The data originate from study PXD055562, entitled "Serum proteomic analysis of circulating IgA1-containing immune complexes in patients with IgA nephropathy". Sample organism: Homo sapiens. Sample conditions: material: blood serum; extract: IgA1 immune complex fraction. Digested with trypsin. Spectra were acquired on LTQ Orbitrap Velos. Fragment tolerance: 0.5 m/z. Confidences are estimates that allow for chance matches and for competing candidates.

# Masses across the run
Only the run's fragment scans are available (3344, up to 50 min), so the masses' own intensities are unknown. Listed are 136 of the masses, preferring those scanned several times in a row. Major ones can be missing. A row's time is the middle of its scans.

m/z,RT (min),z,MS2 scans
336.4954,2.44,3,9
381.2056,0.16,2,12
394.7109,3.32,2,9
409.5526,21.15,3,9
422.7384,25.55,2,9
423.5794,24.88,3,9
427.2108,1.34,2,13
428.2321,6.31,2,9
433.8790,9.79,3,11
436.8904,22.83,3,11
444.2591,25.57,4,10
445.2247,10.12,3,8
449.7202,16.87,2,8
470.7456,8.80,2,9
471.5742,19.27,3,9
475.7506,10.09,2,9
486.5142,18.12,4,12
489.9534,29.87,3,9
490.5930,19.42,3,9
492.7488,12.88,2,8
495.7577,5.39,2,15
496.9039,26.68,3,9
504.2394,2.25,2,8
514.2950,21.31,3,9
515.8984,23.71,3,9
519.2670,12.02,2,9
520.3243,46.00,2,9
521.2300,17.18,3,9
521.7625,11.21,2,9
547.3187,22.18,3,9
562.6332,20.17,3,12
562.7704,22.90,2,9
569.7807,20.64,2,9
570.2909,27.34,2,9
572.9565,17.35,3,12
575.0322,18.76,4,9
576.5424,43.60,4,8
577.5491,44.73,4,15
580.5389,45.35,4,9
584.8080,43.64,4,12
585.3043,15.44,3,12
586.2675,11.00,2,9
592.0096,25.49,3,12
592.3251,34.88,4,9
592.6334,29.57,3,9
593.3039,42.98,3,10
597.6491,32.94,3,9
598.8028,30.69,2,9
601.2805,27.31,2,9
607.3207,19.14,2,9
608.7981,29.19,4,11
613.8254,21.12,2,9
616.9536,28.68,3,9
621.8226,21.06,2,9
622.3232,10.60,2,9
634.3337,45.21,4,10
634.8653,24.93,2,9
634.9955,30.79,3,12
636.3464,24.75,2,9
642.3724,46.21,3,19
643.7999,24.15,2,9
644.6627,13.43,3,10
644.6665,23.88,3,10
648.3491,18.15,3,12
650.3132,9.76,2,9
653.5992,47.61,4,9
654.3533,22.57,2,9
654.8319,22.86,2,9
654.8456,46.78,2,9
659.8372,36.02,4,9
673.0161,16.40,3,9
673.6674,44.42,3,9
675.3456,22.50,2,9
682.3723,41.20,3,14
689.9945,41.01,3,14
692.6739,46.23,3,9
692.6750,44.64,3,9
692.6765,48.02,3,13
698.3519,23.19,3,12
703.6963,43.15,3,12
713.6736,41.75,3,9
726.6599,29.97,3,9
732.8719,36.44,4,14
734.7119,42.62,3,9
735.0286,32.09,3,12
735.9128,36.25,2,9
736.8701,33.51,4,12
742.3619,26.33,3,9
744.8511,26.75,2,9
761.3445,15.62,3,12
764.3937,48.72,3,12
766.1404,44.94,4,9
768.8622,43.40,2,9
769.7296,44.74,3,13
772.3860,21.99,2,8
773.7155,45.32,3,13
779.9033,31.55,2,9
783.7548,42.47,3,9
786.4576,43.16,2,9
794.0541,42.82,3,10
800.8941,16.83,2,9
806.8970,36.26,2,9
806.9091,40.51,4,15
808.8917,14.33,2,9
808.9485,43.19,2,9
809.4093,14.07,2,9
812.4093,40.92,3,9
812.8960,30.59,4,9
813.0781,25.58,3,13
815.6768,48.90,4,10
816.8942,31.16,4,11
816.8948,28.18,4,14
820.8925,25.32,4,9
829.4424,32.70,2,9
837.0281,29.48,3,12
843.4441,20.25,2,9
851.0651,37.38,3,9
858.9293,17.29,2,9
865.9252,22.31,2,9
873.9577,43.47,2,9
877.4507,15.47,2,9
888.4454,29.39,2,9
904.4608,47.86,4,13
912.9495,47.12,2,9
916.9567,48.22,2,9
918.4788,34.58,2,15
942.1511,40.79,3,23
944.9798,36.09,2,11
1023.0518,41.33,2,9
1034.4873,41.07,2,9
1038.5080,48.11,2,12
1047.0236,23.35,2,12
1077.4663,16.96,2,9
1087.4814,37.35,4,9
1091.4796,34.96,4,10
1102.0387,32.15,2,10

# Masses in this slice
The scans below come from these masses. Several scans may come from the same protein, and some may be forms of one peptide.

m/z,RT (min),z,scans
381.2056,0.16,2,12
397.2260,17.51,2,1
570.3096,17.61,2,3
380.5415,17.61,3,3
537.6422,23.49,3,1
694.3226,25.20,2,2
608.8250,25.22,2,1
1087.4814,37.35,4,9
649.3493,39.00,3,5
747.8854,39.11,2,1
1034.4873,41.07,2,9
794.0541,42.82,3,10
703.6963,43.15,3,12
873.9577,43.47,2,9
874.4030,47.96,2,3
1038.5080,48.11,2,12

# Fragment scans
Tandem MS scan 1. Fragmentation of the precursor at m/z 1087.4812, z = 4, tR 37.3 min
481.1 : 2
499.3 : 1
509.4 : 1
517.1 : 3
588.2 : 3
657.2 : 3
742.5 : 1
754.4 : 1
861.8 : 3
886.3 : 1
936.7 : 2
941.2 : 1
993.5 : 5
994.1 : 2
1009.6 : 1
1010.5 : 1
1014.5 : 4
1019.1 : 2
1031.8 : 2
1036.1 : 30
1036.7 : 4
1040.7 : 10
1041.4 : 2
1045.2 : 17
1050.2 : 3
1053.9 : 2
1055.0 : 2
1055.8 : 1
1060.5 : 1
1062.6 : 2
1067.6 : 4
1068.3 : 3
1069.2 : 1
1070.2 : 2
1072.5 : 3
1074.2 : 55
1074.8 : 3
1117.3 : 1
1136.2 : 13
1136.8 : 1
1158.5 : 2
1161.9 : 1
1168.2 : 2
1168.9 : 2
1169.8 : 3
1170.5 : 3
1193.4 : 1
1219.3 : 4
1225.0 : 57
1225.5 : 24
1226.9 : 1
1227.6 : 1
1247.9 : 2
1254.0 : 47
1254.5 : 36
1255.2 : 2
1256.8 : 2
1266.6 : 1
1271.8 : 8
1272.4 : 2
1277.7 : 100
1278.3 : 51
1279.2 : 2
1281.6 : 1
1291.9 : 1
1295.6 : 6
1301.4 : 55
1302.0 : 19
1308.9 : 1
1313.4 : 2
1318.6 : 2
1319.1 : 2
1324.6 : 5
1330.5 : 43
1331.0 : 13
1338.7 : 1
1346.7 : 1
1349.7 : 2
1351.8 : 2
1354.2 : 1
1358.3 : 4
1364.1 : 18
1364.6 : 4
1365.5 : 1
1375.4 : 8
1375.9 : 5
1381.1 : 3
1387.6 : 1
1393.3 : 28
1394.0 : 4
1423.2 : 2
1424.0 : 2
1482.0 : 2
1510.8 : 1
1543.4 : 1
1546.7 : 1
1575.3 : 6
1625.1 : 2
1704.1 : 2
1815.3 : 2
Ion assignments: 1349.7 y22(2+), 1423.2 y23(2+), 1050.2 y26(3+), 1168.9 y30(3+), 1225.0 y32(3+), 1254.0 y33(3+), 1277.7 y34(3+), 1330.5 y36(3+), 1364.1 y37(3+), 1393.3 y38(3+), 517.1 b6, 588.2 b7, 1394.0 b27(2+), 1271.8 y34-H2O(3+), 1136.2 y29(3+) or y10, 1301.4 b26(2+) or y35(3+)
Top hit: GISTSAASPAVGTVGMDM(ox)DEDDDFSKWNFYYSPQSSPDKK - likely; alternatively GISTSAASPAVGTVGM(ox)DMDEDDDFSKWNFYYSPQSSPDKK - long shot
The fragments leave the site open.

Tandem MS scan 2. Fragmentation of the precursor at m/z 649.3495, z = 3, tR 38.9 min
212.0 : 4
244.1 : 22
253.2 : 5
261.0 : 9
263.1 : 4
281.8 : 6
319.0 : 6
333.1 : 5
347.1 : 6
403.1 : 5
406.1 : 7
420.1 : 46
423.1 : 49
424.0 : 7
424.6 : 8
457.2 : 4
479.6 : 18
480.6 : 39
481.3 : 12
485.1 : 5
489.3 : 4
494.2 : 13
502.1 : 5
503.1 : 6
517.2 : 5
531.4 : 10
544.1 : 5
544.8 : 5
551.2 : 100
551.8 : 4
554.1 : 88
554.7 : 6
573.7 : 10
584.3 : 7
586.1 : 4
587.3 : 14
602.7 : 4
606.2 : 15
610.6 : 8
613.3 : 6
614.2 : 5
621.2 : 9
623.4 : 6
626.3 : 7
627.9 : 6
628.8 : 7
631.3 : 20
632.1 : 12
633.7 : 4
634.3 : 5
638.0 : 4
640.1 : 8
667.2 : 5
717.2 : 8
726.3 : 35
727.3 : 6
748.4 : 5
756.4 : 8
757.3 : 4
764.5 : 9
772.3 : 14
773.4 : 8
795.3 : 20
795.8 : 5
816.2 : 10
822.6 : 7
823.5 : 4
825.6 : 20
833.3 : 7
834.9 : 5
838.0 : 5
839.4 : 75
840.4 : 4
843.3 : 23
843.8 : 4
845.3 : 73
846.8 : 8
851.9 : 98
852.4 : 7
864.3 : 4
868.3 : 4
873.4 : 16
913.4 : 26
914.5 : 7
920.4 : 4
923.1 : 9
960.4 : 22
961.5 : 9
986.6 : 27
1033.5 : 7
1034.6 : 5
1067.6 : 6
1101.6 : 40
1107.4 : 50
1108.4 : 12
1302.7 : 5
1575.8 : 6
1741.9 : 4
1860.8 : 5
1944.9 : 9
Ion assignments: 244.1 y2, 261.0 y4(2+), 634.3 y5, 748.4 y6, 845.3 y7, 423.1 y7(2+), 960.4 y8, 480.6 y8(2+), 1107.4 y9, 554.1 y9(2+), 667.2 y11(2+), 613.3 b6, 726.3 b7, 839.4 b8, 420.1 b8(2+), 986.6 b9, 494.2 b9(2+), 1101.6 b10, 551.2 b10(2+), 795.3 b14(2+), 851.9 b15(2+), 502.1 y4-H2O, 843.3 b15-NH3(2+) or b15-H2O(2+), 727.3 b7 M+1, 840.4 b8 M+1, 961.5 y8 M+1, 1108.4 y9 M+1
Top hit: AKIEGNLIFDPNNYLPK - near certain

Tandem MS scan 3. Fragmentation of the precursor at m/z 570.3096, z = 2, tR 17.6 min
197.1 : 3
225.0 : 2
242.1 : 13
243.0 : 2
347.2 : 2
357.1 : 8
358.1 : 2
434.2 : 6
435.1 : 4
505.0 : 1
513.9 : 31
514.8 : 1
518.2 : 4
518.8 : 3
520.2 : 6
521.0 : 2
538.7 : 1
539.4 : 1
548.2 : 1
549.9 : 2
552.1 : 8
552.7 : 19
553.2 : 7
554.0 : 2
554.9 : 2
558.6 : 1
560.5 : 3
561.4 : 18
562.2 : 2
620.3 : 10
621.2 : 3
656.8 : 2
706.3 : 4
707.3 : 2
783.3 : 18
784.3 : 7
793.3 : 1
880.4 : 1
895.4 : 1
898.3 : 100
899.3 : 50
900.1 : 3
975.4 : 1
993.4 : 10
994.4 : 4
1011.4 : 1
Ion assignments: 347.2 y3, 434.2 y4, 620.3 y5, 783.3 y6, 898.3 y7, 513.9 y8(2+), 242.1 b2, 357.1 b3, 520.2 b4, 706.3 b5, 993.4 b8, 975.4 b8-H2O, 561.4 precursor-H2O(2+), 358.1 b3 M+1, 521.0 b4 M+1, 621.2 y5 M+1, 707.3 b5 M+1, 784.3 y6 M+1, 899.3 y7 M+1, 994.4 b8 M+1
Top hit: LKDYWSTVK - near certain

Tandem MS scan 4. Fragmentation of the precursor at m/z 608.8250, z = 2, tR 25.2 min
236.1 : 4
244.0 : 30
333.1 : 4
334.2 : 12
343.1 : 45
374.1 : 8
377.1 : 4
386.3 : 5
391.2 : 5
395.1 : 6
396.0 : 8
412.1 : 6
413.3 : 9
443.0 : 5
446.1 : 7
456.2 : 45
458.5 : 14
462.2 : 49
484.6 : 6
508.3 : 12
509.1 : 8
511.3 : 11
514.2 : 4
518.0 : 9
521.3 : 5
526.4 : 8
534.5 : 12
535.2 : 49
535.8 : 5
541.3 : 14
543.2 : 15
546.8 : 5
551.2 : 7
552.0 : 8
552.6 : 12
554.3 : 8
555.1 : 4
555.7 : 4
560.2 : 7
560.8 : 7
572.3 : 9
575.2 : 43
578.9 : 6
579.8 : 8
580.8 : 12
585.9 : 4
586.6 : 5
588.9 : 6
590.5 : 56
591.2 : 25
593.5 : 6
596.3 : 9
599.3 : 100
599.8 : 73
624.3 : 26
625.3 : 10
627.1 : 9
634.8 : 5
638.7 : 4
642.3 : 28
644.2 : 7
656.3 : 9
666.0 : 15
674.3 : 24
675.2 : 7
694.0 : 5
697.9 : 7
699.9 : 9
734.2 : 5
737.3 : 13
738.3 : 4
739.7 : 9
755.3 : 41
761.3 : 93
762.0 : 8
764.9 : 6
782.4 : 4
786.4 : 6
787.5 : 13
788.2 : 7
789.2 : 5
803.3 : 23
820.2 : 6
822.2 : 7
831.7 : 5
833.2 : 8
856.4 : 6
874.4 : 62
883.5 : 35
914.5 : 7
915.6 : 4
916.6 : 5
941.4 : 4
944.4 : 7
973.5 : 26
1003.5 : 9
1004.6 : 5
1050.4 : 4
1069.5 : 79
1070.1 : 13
Ion assignments: 334.2 y3, 462.2 y4, 575.2 y5, 674.3 y6, 761.3 y7, 874.4 y8, 973.5 y9, 244.0 b2, 343.1 b3, 456.2 b4, 543.2 b5, 642.3 b6, 755.3 b7, 883.5 b8, 1069.5 b10, 535.2 b10(2+), 656.3 y6-H2O, 856.4 y8-H2O, 624.3 b6-H2O, 737.3 b7-H2O, 599.8 precursor-H2O(2+), 625.3 b6-H2O M+1, 675.2 y6 M+1
Top hit: DQVLSVLKGEE - near certain

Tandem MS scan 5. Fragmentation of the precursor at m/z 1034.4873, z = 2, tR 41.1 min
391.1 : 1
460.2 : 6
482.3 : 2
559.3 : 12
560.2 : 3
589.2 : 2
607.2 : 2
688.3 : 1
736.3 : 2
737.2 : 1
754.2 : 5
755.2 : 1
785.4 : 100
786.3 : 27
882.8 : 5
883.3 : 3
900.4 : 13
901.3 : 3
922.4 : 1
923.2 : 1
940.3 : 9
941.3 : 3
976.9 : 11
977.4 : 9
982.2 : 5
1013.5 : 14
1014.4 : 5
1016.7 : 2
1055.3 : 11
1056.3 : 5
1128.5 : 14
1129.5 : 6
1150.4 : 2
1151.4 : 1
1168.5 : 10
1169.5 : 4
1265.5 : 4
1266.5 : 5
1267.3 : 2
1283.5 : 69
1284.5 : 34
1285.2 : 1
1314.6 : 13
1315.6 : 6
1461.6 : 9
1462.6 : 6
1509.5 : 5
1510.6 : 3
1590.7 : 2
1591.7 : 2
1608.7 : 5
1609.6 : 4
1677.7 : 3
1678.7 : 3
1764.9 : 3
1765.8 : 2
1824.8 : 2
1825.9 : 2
Ion assignments: 559.3 y5, 688.3 y6, 785.4 y7, 900.4 y8, 1013.5 y9, 1128.5 y10, 1314.6 y11, 1461.6 y12, 1677.7 y14, 976.9 y16(2+), 391.1 b3, 607.2 b5, 754.2 b6, 940.3 b7, 1055.3 b8, 1168.5 b9, 1283.5 b10, 1509.5 b12, 1608.7 b13, 1764.9 b14, 883.3 y8-NH3, 589.2 b5-H2O, 736.3 b6-H2O, 922.4 b7-H2O, 1150.4 b9-H2O, 1265.5 b10-H2O, 1266.5 b10-NH3, 1591.7 b13-NH3, 560.2 y5 M+1, 755.2 b6 M+1, 786.3 y7 M+1, 901.3 y8 M+1, 941.3 b7 M+1, 1014.4 y9 M+1, 1056.3 b8 M+1, 1129.5 y10 M+1, 1169.5 b9 M+1, 1267.3 b10-NH3 M+1, 1284.5 b10 M+1, 1315.6 y11 M+1, 1462.6 y12 M+1, 1510.6 b12 M+1, 1609.6 b13 M+1, 1678.7 y14 M+1, 1765.8 b14 M+1
Top hit: DKFSEFWDLDPEVRPTS - near certain

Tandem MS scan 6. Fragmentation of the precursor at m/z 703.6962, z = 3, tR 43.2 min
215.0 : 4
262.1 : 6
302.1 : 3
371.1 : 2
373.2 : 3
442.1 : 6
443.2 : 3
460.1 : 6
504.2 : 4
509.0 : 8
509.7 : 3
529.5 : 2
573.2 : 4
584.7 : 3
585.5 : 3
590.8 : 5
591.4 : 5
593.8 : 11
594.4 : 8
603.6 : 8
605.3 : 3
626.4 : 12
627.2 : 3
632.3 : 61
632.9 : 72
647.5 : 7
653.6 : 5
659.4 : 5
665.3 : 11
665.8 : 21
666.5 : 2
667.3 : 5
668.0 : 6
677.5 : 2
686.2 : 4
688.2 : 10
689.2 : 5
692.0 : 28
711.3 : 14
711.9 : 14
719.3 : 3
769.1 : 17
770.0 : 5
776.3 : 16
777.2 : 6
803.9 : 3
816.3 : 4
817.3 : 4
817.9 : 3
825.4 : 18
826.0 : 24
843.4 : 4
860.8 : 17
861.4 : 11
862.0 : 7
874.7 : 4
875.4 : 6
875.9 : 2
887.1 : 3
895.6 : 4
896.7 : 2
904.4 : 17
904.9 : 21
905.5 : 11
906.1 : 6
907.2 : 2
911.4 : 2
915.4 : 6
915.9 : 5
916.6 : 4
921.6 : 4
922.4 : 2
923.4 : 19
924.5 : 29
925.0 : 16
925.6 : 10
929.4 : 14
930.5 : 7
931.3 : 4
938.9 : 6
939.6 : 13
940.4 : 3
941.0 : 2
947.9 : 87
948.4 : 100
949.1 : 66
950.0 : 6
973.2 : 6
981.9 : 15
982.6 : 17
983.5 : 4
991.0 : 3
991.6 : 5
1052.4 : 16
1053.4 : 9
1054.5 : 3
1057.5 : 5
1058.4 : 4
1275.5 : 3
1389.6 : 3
Ion assignments: 373.2 y3, 688.2 y6, 924.5 y18(2+), 647.5 b6, 711.3 b14(2+), 825.4 b16(2+), 981.9 b19(2+), 689.2 y6 M+1
Top hit: VYPGTEKSTEGGQSLDSLIK - very likely

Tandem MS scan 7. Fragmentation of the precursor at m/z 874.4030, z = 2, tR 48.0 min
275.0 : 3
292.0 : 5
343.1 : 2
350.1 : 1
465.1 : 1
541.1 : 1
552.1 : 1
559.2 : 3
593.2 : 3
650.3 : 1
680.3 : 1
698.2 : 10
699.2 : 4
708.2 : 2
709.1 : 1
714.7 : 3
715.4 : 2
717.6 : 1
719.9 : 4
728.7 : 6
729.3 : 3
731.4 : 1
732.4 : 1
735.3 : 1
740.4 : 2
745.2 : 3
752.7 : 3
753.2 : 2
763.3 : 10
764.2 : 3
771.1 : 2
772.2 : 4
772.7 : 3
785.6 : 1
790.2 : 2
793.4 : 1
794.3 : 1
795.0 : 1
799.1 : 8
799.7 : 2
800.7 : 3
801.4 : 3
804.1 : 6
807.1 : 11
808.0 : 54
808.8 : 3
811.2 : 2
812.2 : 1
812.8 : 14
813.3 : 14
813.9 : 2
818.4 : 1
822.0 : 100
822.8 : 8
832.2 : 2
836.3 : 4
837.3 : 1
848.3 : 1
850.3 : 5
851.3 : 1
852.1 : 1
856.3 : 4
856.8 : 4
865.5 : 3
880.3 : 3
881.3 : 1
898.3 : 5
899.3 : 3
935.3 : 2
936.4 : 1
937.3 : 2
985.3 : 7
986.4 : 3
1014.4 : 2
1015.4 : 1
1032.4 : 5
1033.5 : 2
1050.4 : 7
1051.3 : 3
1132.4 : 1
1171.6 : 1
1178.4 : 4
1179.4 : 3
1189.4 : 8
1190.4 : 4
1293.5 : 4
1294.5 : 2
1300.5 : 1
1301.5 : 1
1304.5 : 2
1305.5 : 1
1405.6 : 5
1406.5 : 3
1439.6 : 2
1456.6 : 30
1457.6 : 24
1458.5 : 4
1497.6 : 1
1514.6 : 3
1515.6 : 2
Ion assignments: 292.0 y2, 698.2 y5, 811.2 y6, 898.3 y7, 985.3 y8, 1189.4 y10, 1304.5 y11, 1405.6 y12, 752.7 y13(2+), 343.1 b3, 559.2 b5, 763.3 b7, 850.3 b8, 937.3 b9, 1050.4 b10, 1178.4 b11, 1293.5 b12, 1456.6 b13, 822.0 b14(2+), 275.0 y2-NH3, 880.3 y7-H2O, 745.2 b7-H2O, 1032.4 b10-H2O, 812.8 b14-H2O(2+), 865.5 precursor-H2O(2+), 699.2 y5 M+1, 764.2 b7 M+1, 812.2 y6 M+1, 851.3 b8 M+1, 899.3 y7 M+1, 986.4 y8 M+1, 1033.5 b10-H2O M+1, 1051.3 b10 M+1, 1179.4 b11 M+1, 1190.4 y10 M+1, 1294.5 b12 M+1, 1305.5 y11 M+1, 1406.5 y12 M+1, 1457.6 b13 M+1
Top hit: GWVTDGFSSLKDYWS - near certain

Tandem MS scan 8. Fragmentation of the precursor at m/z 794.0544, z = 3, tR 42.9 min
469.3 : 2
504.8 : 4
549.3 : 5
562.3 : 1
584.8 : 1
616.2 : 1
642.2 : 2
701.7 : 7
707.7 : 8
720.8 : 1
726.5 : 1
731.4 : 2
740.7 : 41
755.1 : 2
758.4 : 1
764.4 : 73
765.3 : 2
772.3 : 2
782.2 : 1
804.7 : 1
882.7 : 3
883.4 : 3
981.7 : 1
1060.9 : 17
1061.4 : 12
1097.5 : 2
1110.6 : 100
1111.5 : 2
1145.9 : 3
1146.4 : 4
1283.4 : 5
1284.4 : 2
Ion assignments: 1097.5 y11, 549.3 y11(2+), 1283.4 b10, 642.2 b10(2+), 882.7 b14(2+), 1060.9 b18(2+), 707.7 b18(3+), 1110.6 b19(2+), 740.7 b19(3+), 1146.4 b20(2+), 764.4 b20(3+), 1284.4 b10 M+1
Top hit: DKFSEFWDLDPEVRPTSAVAA - near certain

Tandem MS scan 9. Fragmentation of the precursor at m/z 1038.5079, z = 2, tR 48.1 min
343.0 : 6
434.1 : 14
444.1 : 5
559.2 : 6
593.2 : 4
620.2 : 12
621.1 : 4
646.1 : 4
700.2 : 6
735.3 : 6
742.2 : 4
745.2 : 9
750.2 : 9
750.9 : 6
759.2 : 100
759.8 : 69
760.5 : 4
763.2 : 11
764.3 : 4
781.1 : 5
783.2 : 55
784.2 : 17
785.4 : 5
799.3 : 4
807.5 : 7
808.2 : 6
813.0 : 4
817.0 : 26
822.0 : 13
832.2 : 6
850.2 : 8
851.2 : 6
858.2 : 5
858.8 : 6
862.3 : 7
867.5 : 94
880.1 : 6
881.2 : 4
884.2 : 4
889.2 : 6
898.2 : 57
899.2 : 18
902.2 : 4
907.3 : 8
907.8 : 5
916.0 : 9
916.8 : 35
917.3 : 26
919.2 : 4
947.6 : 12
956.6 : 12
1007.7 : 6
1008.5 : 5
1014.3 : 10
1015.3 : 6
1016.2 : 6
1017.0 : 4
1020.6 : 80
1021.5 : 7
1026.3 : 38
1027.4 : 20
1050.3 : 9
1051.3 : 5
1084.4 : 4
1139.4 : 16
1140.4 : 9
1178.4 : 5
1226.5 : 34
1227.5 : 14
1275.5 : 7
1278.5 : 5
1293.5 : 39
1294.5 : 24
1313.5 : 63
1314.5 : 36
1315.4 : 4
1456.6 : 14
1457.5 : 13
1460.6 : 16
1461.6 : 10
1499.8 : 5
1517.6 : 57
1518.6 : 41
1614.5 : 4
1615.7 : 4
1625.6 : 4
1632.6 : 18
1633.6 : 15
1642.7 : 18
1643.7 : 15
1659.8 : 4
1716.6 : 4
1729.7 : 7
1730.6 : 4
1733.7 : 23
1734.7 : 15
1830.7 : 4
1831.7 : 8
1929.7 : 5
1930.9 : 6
Compared with scan 7, the neutral mass is about 328.21 Da heavier. The peaks in common include scan 7's b5, b7, b8, b10, b11, b12, b13 and b14(2+). Moved by the same mass: that scan's y2 to 620.2 (y5 here), y5 to 1026.3 (y8 here), y6 to 1139.4 (y9 here), y7 to 1226.5 (y10 here), y8 to 1313.5 (y11 here).
Ion assignments: 434.1 y4, 620.2 y5, 783.2 y6, 898.2 y7, 1026.3 y8, 1139.4 y9, 1226.5 y10, 1313.5 y11, 1460.6 y12, 1517.6 y13, 759.2 y13(2+), 1632.6 y14, 817.0 y14(2+), 1733.7 y15, 867.5 y15(2+), 916.8 y16(2+), 343.0 b3, 444.1 b4, 559.2 b5, 763.2 b7, 850.2 b8, 1050.3 b10, 1178.4 b11, 1293.5 b12, 1456.6 b13, 1642.7 b14, 822.0 b14(2+), 1729.7 b15, 1830.7 b16, 916.0 b16(2+), 1929.7 b17, 1008.5 y8-H2O, 750.2 y13-H2O(2+), 1716.6 y15-NH3, 745.2 b7-H2O, 832.2 b8-H2O, 919.2 b9-H2O, 1275.5 b12-H2O, 1625.6 b14-NH3, 735.3 a7, 621.1 y5 M+1, 764.3 b7 M+1, 784.2 y6 M+1, 851.2 b8 M+1, 899.2 y7 M+1, 1027.4 y8 M+1, 1051.3 b10 M+1, 1140.4 y9 M+1, 1227.5 y10 M+1, 1294.5 b12 M+1, 1314.5 y11 M+1, 1457.5 b13 M+1, 1461.6 y12 M+1, 1518.6 y13 M+1, 1633.6 y14 M+1, 1643.7 b14 M+1, 1730.6 b15 M+1, 1734.7 y15 M+1, 1930.9 b17 M+1
Top hit: GWVTDGFSSLKDYWSTVK - near certain

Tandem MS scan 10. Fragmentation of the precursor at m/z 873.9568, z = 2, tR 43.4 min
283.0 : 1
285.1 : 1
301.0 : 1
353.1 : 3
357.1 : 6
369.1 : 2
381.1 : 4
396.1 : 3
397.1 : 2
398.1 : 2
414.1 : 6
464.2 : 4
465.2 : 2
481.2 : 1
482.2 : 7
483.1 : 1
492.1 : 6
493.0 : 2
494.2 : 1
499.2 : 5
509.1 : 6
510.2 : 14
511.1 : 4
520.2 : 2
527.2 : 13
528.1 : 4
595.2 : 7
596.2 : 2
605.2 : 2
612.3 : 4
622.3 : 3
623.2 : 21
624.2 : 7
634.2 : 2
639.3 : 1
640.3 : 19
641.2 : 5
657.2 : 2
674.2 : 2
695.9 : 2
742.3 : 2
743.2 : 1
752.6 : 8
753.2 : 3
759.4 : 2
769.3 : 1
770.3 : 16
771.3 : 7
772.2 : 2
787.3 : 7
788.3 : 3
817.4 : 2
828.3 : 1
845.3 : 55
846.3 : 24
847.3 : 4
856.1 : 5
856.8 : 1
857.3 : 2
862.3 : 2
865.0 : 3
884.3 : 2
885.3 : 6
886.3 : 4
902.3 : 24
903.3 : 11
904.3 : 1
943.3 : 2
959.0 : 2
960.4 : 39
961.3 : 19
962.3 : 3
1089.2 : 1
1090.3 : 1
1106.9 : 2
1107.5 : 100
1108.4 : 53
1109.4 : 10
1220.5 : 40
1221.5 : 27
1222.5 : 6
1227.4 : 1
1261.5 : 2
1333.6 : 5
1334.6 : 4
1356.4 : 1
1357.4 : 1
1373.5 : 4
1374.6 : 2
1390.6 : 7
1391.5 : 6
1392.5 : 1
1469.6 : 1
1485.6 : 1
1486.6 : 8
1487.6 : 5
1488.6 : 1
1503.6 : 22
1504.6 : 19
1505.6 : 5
Against scan 2, this peptide measures about 199.13 Da lighter. Recurring here: scan 2's y7, y8 and y9. Moved by the same mass: scan 2's b6 to 414.1 (b4 here), b7 to 527.2 (b5 here), b8 to 640.3 (b6 here), b9 to 787.3 (b7 here), b10 to 902.3 (b8 here).
Ion assignments: 357.1 y3, 520.2 y4, 845.3 y7, 960.4 y8, 1107.5 y9, 1220.5 y10, 1333.6 y11, 1504.6 y13, 752.6 y13(2+), 817.4 y14(2+), 414.1 b4, 527.2 b5, 640.3 b6, 787.3 b7, 902.3 b8, 1390.6 b12, 1503.6 b13, 396.1 b4-H2O, 509.1 b5-H2O, 510.2 b5-NH3, 622.3 b6-H2O, 623.2 b6-NH3, 770.3 b7-NH3, 885.3 b8-NH3, 1373.5 b12-NH3, 499.2 a5, 612.3 a6, 1486.6 b13-NH3 or y13-H2O, 865.0 precursor-H2O(2+), 511.1 b5-NH3 M+1, 528.1 b5 M+1, 624.2 b6-NH3 M+1, 641.2 b6 M+1, 771.3 b7-NH3 M+1, 788.3 b7 M+1, 846.3 y7 M+1, 886.3 b8-NH3 M+1, 903.3 b8 M+1, 961.3 y8 M+1, 1108.4 y9 M+1, 1221.5 y10 M+1, 1334.6 y11 M+1, 1374.6 b12-NH3 M+1, 1391.5 b12 M+1, 1505.6 y13 M+1
Top hit: IEGNLIFDPNNYLPK - near certain

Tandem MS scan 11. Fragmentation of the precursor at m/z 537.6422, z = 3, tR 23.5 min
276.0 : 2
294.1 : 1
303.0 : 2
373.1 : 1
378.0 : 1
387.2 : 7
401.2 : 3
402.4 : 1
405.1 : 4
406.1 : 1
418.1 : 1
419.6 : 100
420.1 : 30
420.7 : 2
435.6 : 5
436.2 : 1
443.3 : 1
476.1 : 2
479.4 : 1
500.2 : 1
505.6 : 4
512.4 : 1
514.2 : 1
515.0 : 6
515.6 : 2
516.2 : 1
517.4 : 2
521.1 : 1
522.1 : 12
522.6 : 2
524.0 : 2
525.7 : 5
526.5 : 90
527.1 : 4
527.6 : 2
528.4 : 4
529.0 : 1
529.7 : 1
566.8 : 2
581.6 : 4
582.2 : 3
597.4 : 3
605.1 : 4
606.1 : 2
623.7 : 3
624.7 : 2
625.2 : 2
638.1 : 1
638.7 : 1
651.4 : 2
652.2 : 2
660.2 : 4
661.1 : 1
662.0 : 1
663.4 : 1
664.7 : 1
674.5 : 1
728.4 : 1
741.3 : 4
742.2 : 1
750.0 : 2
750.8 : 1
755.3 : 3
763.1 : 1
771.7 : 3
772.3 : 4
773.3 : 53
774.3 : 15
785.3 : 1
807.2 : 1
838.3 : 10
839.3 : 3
Ion assignments: 741.3 y6, 838.3 y7, 419.6 y7(2+), 525.7 y9(2+), 660.2 b6, 773.3 b7, 387.2 b7(2+), 435.6 b8(2+), 597.4 b11(2+), 303.0 a3, 661.1 b6 M+1, 742.2 y6 M+1, 774.3 b7 M+1, 839.3 y7 M+1
Top hit: TTKTEVIPPLIENR - near certain

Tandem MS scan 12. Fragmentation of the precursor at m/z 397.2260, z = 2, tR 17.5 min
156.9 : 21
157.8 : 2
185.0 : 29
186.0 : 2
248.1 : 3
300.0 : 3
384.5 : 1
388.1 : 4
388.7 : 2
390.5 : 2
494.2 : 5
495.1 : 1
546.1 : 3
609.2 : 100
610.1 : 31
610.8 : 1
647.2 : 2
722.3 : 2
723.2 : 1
Ion assignments: 248.1 y2, 494.2 y4, 609.2 y5, 722.3 y6, 185.0 b2, 300.0 b3, 546.1 b5, 647.2 b6, 156.9 a2, 388.1 precursor-H2O(2+), 495.1 y4 M+1, 610.1 y5 M+1, 723.2 y6 M+1
Top hit: ALDFVTK - near certain

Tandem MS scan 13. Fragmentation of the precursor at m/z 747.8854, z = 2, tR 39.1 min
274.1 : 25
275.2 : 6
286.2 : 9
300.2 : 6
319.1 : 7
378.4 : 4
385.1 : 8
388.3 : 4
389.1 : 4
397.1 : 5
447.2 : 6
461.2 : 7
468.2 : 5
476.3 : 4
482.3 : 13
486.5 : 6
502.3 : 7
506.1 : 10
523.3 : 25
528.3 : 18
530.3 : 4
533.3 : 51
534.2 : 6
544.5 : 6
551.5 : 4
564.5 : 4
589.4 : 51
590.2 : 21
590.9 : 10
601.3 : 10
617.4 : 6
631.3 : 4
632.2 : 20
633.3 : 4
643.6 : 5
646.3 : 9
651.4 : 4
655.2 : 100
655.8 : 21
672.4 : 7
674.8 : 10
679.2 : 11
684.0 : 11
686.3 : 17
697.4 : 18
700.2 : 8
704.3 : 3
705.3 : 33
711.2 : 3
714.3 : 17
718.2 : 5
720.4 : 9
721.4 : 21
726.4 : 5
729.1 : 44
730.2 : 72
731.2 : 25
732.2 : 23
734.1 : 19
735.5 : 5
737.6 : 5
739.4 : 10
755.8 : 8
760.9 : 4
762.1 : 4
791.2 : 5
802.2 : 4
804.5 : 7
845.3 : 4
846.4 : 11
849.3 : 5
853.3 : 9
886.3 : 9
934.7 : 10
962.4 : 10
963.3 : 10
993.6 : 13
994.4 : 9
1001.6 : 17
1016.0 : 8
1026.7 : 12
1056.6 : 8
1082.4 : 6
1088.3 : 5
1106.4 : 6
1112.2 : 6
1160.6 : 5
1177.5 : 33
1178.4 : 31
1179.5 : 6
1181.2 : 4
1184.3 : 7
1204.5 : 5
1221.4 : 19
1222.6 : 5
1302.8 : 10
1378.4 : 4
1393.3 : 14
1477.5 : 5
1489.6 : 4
Ion assignments: 274.1 y2, 389.1 y3, 476.3 y4, 533.3 y5, 646.3 y6, 846.4 y8, 993.6 y9, 1177.5 y11, 589.4 y11(2+), 655.2 y12(2+), 502.3 b5, 849.3 b8, 962.4 b9, 1106.4 b11, 1221.4 b12, 300.2 b3-H2O, 397.1 b4-H2O, 631.3 b6-H2O, 718.2 b7-H2O, 534.2 y5 M+1
Top hit: VSMPSFSILGSDVR - near certain

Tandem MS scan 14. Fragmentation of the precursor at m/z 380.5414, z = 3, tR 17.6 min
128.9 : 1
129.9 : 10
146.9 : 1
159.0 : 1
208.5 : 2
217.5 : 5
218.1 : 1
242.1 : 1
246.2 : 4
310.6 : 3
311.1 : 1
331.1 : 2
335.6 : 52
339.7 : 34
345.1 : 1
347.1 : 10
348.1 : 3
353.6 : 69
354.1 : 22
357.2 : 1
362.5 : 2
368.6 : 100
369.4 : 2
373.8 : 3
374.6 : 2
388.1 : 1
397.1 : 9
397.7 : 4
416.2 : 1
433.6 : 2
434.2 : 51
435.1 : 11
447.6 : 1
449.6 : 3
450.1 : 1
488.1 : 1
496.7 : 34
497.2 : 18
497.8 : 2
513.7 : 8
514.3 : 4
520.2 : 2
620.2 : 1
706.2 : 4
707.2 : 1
Same neutral mass as scan 3, at another charge and at about the same time. Shared peaks include scan 3's b5, y3, y4 and y8(2+).
Ion assignments: 246.2 y2, 347.1 y3, 434.2 y4, 217.5 y4(2+), 310.6 y5(2+), 449.6 y7(2+), 513.7 y8(2+), 706.2 b5, 353.6 b5(2+), 397.1 b6(2+), 497.2 b8(2+), 208.5 y4-H2O(2+), 435.1 y4 M+1, 707.2 b5 M+1
Top hit: LKDYWSTVK - near certain

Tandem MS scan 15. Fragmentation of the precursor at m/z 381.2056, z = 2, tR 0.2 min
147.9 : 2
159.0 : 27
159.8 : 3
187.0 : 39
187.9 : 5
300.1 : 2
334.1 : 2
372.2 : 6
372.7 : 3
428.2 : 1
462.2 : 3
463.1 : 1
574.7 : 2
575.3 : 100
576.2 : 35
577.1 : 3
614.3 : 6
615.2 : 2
Against scan 4, this peptide measures about 455.24 Da lighter. The peaks in common include scan 4's y3, y4 and y5. Moved by the same mass: that scan's b6 to 187.0 (b2 here), b7 to 300.1 (b3 here), b8 to 428.2 (b4 here), b10 to 614.3 (b6 here).
Ion assignments: 147.9 y1, 334.1 y3, 462.2 y4, 575.3 y5, 187.0 b2, 300.1 b3, 428.2 b4, 614.3 b6, 159.0 a2, 372.2 precursor-H2O(2+), 463.1 y4 M+1, 576.2 y5 M+1, 615.2 b6 M+1
Top hit: SVLKGEE - near certain

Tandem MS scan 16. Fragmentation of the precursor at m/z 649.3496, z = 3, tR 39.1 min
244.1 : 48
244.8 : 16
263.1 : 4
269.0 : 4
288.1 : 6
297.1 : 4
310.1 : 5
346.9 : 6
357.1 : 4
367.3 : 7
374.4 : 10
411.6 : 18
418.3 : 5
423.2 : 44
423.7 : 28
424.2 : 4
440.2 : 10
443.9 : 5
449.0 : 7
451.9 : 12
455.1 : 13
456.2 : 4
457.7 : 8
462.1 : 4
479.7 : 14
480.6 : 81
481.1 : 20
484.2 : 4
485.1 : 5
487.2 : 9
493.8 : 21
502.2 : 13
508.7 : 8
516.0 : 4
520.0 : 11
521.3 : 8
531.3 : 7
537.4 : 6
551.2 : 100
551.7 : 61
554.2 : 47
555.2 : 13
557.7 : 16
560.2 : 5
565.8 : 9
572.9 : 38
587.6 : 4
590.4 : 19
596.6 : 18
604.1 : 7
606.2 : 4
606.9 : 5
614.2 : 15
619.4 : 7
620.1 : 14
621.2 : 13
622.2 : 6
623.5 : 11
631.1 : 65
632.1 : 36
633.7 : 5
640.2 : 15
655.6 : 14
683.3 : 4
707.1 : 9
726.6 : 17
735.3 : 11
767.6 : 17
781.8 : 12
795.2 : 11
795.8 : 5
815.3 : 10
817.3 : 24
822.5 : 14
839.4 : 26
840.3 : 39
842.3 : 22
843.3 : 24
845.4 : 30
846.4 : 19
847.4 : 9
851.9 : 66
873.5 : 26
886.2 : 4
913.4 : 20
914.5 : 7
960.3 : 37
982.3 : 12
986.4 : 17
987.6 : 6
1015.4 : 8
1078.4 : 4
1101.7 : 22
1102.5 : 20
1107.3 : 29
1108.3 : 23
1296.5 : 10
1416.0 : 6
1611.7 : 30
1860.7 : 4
Same precursor as scan 2 and at about the same time. Shared peaks include scan 2's b15(2+), y2, y7, y7(2+), y8, y8(2+), y9 and y9(2+).
Ion assignments: 244.1 y2, 357.1 y3, 520.0 y4, 845.4 y7, 423.2 y7(2+), 960.3 y8, 480.6 y8(2+), 1107.3 y9, 554.2 y9(2+), 817.3 y14(2+), 839.4 b8, 986.4 b9, 493.8 b9(2+), 1101.7 b10, 551.2 b10(2+), 795.2 b14(2+), 851.9 b15(2+), 502.2 y4-H2O, 846.4 y7 M+1, 987.6 b9 M+1, 1108.3 y9 M+1
Top hit: AKIEGNLIFDPNNYLPK - near certain

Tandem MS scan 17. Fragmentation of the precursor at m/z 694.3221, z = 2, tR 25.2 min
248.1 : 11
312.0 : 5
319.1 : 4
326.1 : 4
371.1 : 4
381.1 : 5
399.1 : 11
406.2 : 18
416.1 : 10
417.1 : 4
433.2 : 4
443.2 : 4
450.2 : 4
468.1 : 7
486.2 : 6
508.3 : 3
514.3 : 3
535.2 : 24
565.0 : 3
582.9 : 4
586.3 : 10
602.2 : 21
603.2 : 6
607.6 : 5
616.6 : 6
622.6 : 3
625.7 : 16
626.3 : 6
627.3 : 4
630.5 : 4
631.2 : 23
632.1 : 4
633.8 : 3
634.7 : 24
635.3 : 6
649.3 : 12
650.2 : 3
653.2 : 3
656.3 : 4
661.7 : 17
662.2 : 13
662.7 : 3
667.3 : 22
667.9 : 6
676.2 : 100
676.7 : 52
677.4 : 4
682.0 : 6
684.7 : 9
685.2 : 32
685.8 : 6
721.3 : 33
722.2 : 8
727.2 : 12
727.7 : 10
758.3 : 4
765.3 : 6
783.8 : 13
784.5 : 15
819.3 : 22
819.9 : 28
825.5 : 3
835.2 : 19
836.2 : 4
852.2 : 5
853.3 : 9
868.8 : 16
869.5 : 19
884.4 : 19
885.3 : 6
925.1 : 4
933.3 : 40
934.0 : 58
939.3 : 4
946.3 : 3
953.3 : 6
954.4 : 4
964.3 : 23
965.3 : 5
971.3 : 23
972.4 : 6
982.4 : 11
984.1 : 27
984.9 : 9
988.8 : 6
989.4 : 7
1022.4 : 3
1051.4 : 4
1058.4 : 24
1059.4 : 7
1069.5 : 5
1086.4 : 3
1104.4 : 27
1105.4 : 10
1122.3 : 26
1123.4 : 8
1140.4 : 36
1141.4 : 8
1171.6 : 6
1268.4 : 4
Ion assignments: 248.1 y2, 319.1 y3, 406.2 y4, 535.2 y5, 721.3 y6, 884.4 y7, 971.3 y8, 1058.4 y9, 586.3 y10(2+), 667.3 b6, 853.3 b7, 982.4 b8, 1069.5 b9, 1140.4 b10, 1268.4 b11, 953.3 y8-H2O, 312.0 b3-H2O, 399.1 b4-H2O, 649.3 b6-H2O, 835.2 b7-H2O, 964.3 b8-H2O, 1051.4 b9-H2O, 1122.3 b10-H2O, 685.2 precursor-H2O(2+), 650.2 b6-H2O M+1, 722.2 y6 M+1, 836.2 b7-H2O M+1, 885.3 y7 M+1, 965.3 b8-H2O M+1, 972.4 y8 M+1, 1059.4 y9 M+1, 1123.4 b10-H2O M+1, 1141.4 b10 M+1
Top hit: ESLSSYWESAKT - near certain

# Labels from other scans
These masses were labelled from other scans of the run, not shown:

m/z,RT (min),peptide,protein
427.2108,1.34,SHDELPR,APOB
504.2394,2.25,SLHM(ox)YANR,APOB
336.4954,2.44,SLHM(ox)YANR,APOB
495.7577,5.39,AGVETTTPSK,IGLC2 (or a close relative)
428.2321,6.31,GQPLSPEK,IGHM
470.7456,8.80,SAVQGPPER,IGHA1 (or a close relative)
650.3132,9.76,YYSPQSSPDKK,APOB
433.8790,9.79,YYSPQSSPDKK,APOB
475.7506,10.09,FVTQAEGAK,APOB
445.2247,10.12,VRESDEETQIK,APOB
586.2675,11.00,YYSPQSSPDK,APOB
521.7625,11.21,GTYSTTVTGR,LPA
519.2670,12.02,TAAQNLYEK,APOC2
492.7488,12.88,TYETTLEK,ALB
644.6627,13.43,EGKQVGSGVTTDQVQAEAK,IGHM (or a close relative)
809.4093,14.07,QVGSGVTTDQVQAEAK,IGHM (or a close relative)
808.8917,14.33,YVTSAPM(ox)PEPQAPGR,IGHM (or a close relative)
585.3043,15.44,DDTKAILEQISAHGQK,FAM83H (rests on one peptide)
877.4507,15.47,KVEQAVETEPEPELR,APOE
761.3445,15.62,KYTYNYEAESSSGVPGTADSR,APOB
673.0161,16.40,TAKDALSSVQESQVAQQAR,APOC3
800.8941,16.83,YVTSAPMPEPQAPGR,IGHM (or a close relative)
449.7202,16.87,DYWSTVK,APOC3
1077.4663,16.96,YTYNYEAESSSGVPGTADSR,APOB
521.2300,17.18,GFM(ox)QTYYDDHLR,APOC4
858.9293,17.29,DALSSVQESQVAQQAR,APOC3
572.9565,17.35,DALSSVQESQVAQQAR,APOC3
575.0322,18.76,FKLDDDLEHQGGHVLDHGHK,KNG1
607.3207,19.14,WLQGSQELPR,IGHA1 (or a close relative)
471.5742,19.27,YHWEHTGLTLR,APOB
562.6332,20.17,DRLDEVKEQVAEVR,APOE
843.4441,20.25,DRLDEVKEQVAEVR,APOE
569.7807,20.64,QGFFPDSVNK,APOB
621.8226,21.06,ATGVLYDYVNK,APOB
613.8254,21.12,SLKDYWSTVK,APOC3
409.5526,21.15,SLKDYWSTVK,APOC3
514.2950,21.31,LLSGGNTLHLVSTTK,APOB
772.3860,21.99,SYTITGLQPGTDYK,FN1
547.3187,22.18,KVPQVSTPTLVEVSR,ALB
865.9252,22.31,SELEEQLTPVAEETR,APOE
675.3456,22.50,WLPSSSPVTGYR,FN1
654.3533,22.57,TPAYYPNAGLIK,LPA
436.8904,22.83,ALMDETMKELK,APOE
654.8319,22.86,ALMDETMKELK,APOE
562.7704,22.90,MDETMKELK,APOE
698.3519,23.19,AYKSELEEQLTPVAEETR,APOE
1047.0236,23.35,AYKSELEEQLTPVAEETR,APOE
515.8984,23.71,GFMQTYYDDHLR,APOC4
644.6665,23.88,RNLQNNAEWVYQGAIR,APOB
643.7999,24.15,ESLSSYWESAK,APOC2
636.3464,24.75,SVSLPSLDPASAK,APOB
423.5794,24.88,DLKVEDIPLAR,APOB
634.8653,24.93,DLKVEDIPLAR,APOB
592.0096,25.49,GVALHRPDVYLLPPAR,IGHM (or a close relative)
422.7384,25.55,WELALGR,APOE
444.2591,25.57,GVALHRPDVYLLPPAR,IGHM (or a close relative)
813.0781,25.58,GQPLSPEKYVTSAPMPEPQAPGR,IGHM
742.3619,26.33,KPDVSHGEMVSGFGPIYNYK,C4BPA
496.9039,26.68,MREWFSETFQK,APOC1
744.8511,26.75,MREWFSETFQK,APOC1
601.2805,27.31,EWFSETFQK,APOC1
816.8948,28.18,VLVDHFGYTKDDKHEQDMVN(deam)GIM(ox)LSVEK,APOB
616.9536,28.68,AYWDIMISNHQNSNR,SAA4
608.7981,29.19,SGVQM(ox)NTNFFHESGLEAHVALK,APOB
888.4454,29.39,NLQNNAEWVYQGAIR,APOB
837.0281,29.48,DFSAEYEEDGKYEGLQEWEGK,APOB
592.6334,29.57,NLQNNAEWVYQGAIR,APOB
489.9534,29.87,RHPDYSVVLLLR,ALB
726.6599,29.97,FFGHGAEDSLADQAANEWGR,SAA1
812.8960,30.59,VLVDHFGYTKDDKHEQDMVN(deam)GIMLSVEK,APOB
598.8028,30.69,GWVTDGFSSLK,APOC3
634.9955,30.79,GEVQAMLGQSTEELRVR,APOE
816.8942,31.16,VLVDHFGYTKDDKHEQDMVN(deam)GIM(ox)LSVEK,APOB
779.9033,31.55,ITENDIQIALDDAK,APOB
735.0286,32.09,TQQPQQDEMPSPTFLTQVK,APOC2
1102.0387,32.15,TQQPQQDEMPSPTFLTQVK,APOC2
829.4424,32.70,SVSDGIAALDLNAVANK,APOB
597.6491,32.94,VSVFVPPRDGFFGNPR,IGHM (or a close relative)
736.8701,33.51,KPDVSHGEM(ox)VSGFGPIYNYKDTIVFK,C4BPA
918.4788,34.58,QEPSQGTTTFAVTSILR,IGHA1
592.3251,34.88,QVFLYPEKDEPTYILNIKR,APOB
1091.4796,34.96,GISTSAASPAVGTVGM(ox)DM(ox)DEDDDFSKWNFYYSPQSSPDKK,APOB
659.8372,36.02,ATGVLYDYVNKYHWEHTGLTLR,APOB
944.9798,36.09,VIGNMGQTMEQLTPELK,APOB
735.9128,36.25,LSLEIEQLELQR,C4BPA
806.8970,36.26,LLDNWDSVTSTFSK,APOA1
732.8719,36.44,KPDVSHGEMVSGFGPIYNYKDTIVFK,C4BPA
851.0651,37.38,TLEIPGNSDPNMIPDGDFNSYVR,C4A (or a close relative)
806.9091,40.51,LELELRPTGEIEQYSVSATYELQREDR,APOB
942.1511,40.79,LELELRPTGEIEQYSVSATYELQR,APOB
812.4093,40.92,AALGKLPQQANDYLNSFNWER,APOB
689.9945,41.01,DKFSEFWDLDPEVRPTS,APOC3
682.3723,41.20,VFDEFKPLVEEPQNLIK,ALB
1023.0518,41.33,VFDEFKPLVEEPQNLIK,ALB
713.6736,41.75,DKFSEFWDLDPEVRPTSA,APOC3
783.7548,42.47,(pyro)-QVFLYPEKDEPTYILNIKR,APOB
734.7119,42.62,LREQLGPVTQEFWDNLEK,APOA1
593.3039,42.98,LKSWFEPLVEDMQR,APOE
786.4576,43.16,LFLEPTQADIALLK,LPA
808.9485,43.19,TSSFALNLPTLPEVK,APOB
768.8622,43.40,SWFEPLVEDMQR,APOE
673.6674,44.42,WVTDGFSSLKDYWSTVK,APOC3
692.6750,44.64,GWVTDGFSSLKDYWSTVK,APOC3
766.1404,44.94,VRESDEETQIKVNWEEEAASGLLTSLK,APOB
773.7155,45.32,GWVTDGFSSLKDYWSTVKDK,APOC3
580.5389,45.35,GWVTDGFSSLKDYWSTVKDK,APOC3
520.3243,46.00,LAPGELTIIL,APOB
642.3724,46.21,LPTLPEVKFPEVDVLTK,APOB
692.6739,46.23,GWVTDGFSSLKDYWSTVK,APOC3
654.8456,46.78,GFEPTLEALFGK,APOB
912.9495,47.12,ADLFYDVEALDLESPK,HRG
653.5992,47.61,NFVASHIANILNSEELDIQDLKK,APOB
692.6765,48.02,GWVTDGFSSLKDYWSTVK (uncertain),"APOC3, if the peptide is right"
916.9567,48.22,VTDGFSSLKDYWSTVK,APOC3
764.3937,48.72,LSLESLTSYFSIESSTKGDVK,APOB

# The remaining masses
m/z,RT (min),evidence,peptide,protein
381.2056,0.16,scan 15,SVLKGEE,APOC2
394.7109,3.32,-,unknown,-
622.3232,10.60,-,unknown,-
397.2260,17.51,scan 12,ALDFVTK,APOB
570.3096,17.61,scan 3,LKDYWSTVK,APOC3
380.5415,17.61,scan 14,LKDYWSTVK,APOC3
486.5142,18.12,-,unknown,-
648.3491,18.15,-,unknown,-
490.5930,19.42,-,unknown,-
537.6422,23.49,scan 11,TTKTEVIPPLIENR,APOB
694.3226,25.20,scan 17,ESLSSYWESAKT,APOC2
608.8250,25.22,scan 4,DQVLSVLKGEE,APOC2
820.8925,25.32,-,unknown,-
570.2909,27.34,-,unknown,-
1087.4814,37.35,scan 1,GISTSAASPAVGTVGMDM(ox)DEDDDFSKWNFYYSPQSSPDKK (site uncertain),APOB
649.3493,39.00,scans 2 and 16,AKIEGNLIFDPNNYLPK,APOB
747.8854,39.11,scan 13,VSMPSFSILGSDVR,APOB
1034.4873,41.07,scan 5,DKFSEFWDLDPEVRPTS,APOC3
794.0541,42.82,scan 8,DKFSEFWDLDPEVRPTSAVAA,APOC3
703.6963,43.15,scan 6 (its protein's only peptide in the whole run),VYPGTEKSTEGGQSLDSLIK,SCEL (rests on one peptide)
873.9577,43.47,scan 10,IEGNLIFDPNNYLPK,APOB
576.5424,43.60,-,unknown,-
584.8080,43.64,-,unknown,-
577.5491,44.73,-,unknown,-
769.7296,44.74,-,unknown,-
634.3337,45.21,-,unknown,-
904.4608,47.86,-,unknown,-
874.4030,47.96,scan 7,GWVTDGFSSLKDYWS,APOC3
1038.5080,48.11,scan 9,GWVTDGFSSLKDYWSTVK,APOC3
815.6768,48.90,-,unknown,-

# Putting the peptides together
- Scans 1, 2, 10, 11, 12, 13 and 16: 6 peptides of Apolipoprotein B-100 (APOB, P04114). These scans cover residues 653-669, 947-960, 3215-3221, 3278-3291 and 3996-4035 of its 4563 residues.
- Scans 3, 5, 7, 8, 9 and 14: 5 peptides of Apolipoprotein C-III (APOC3, P02656). These scans cover residues 61-99 of its 99 residues.
- Scans 4, 15 and 17: 3 peptides of Apolipoprotein C-II (APOC2, P02655). These scans cover residues 42-53 and 91-101 of its 101 residues.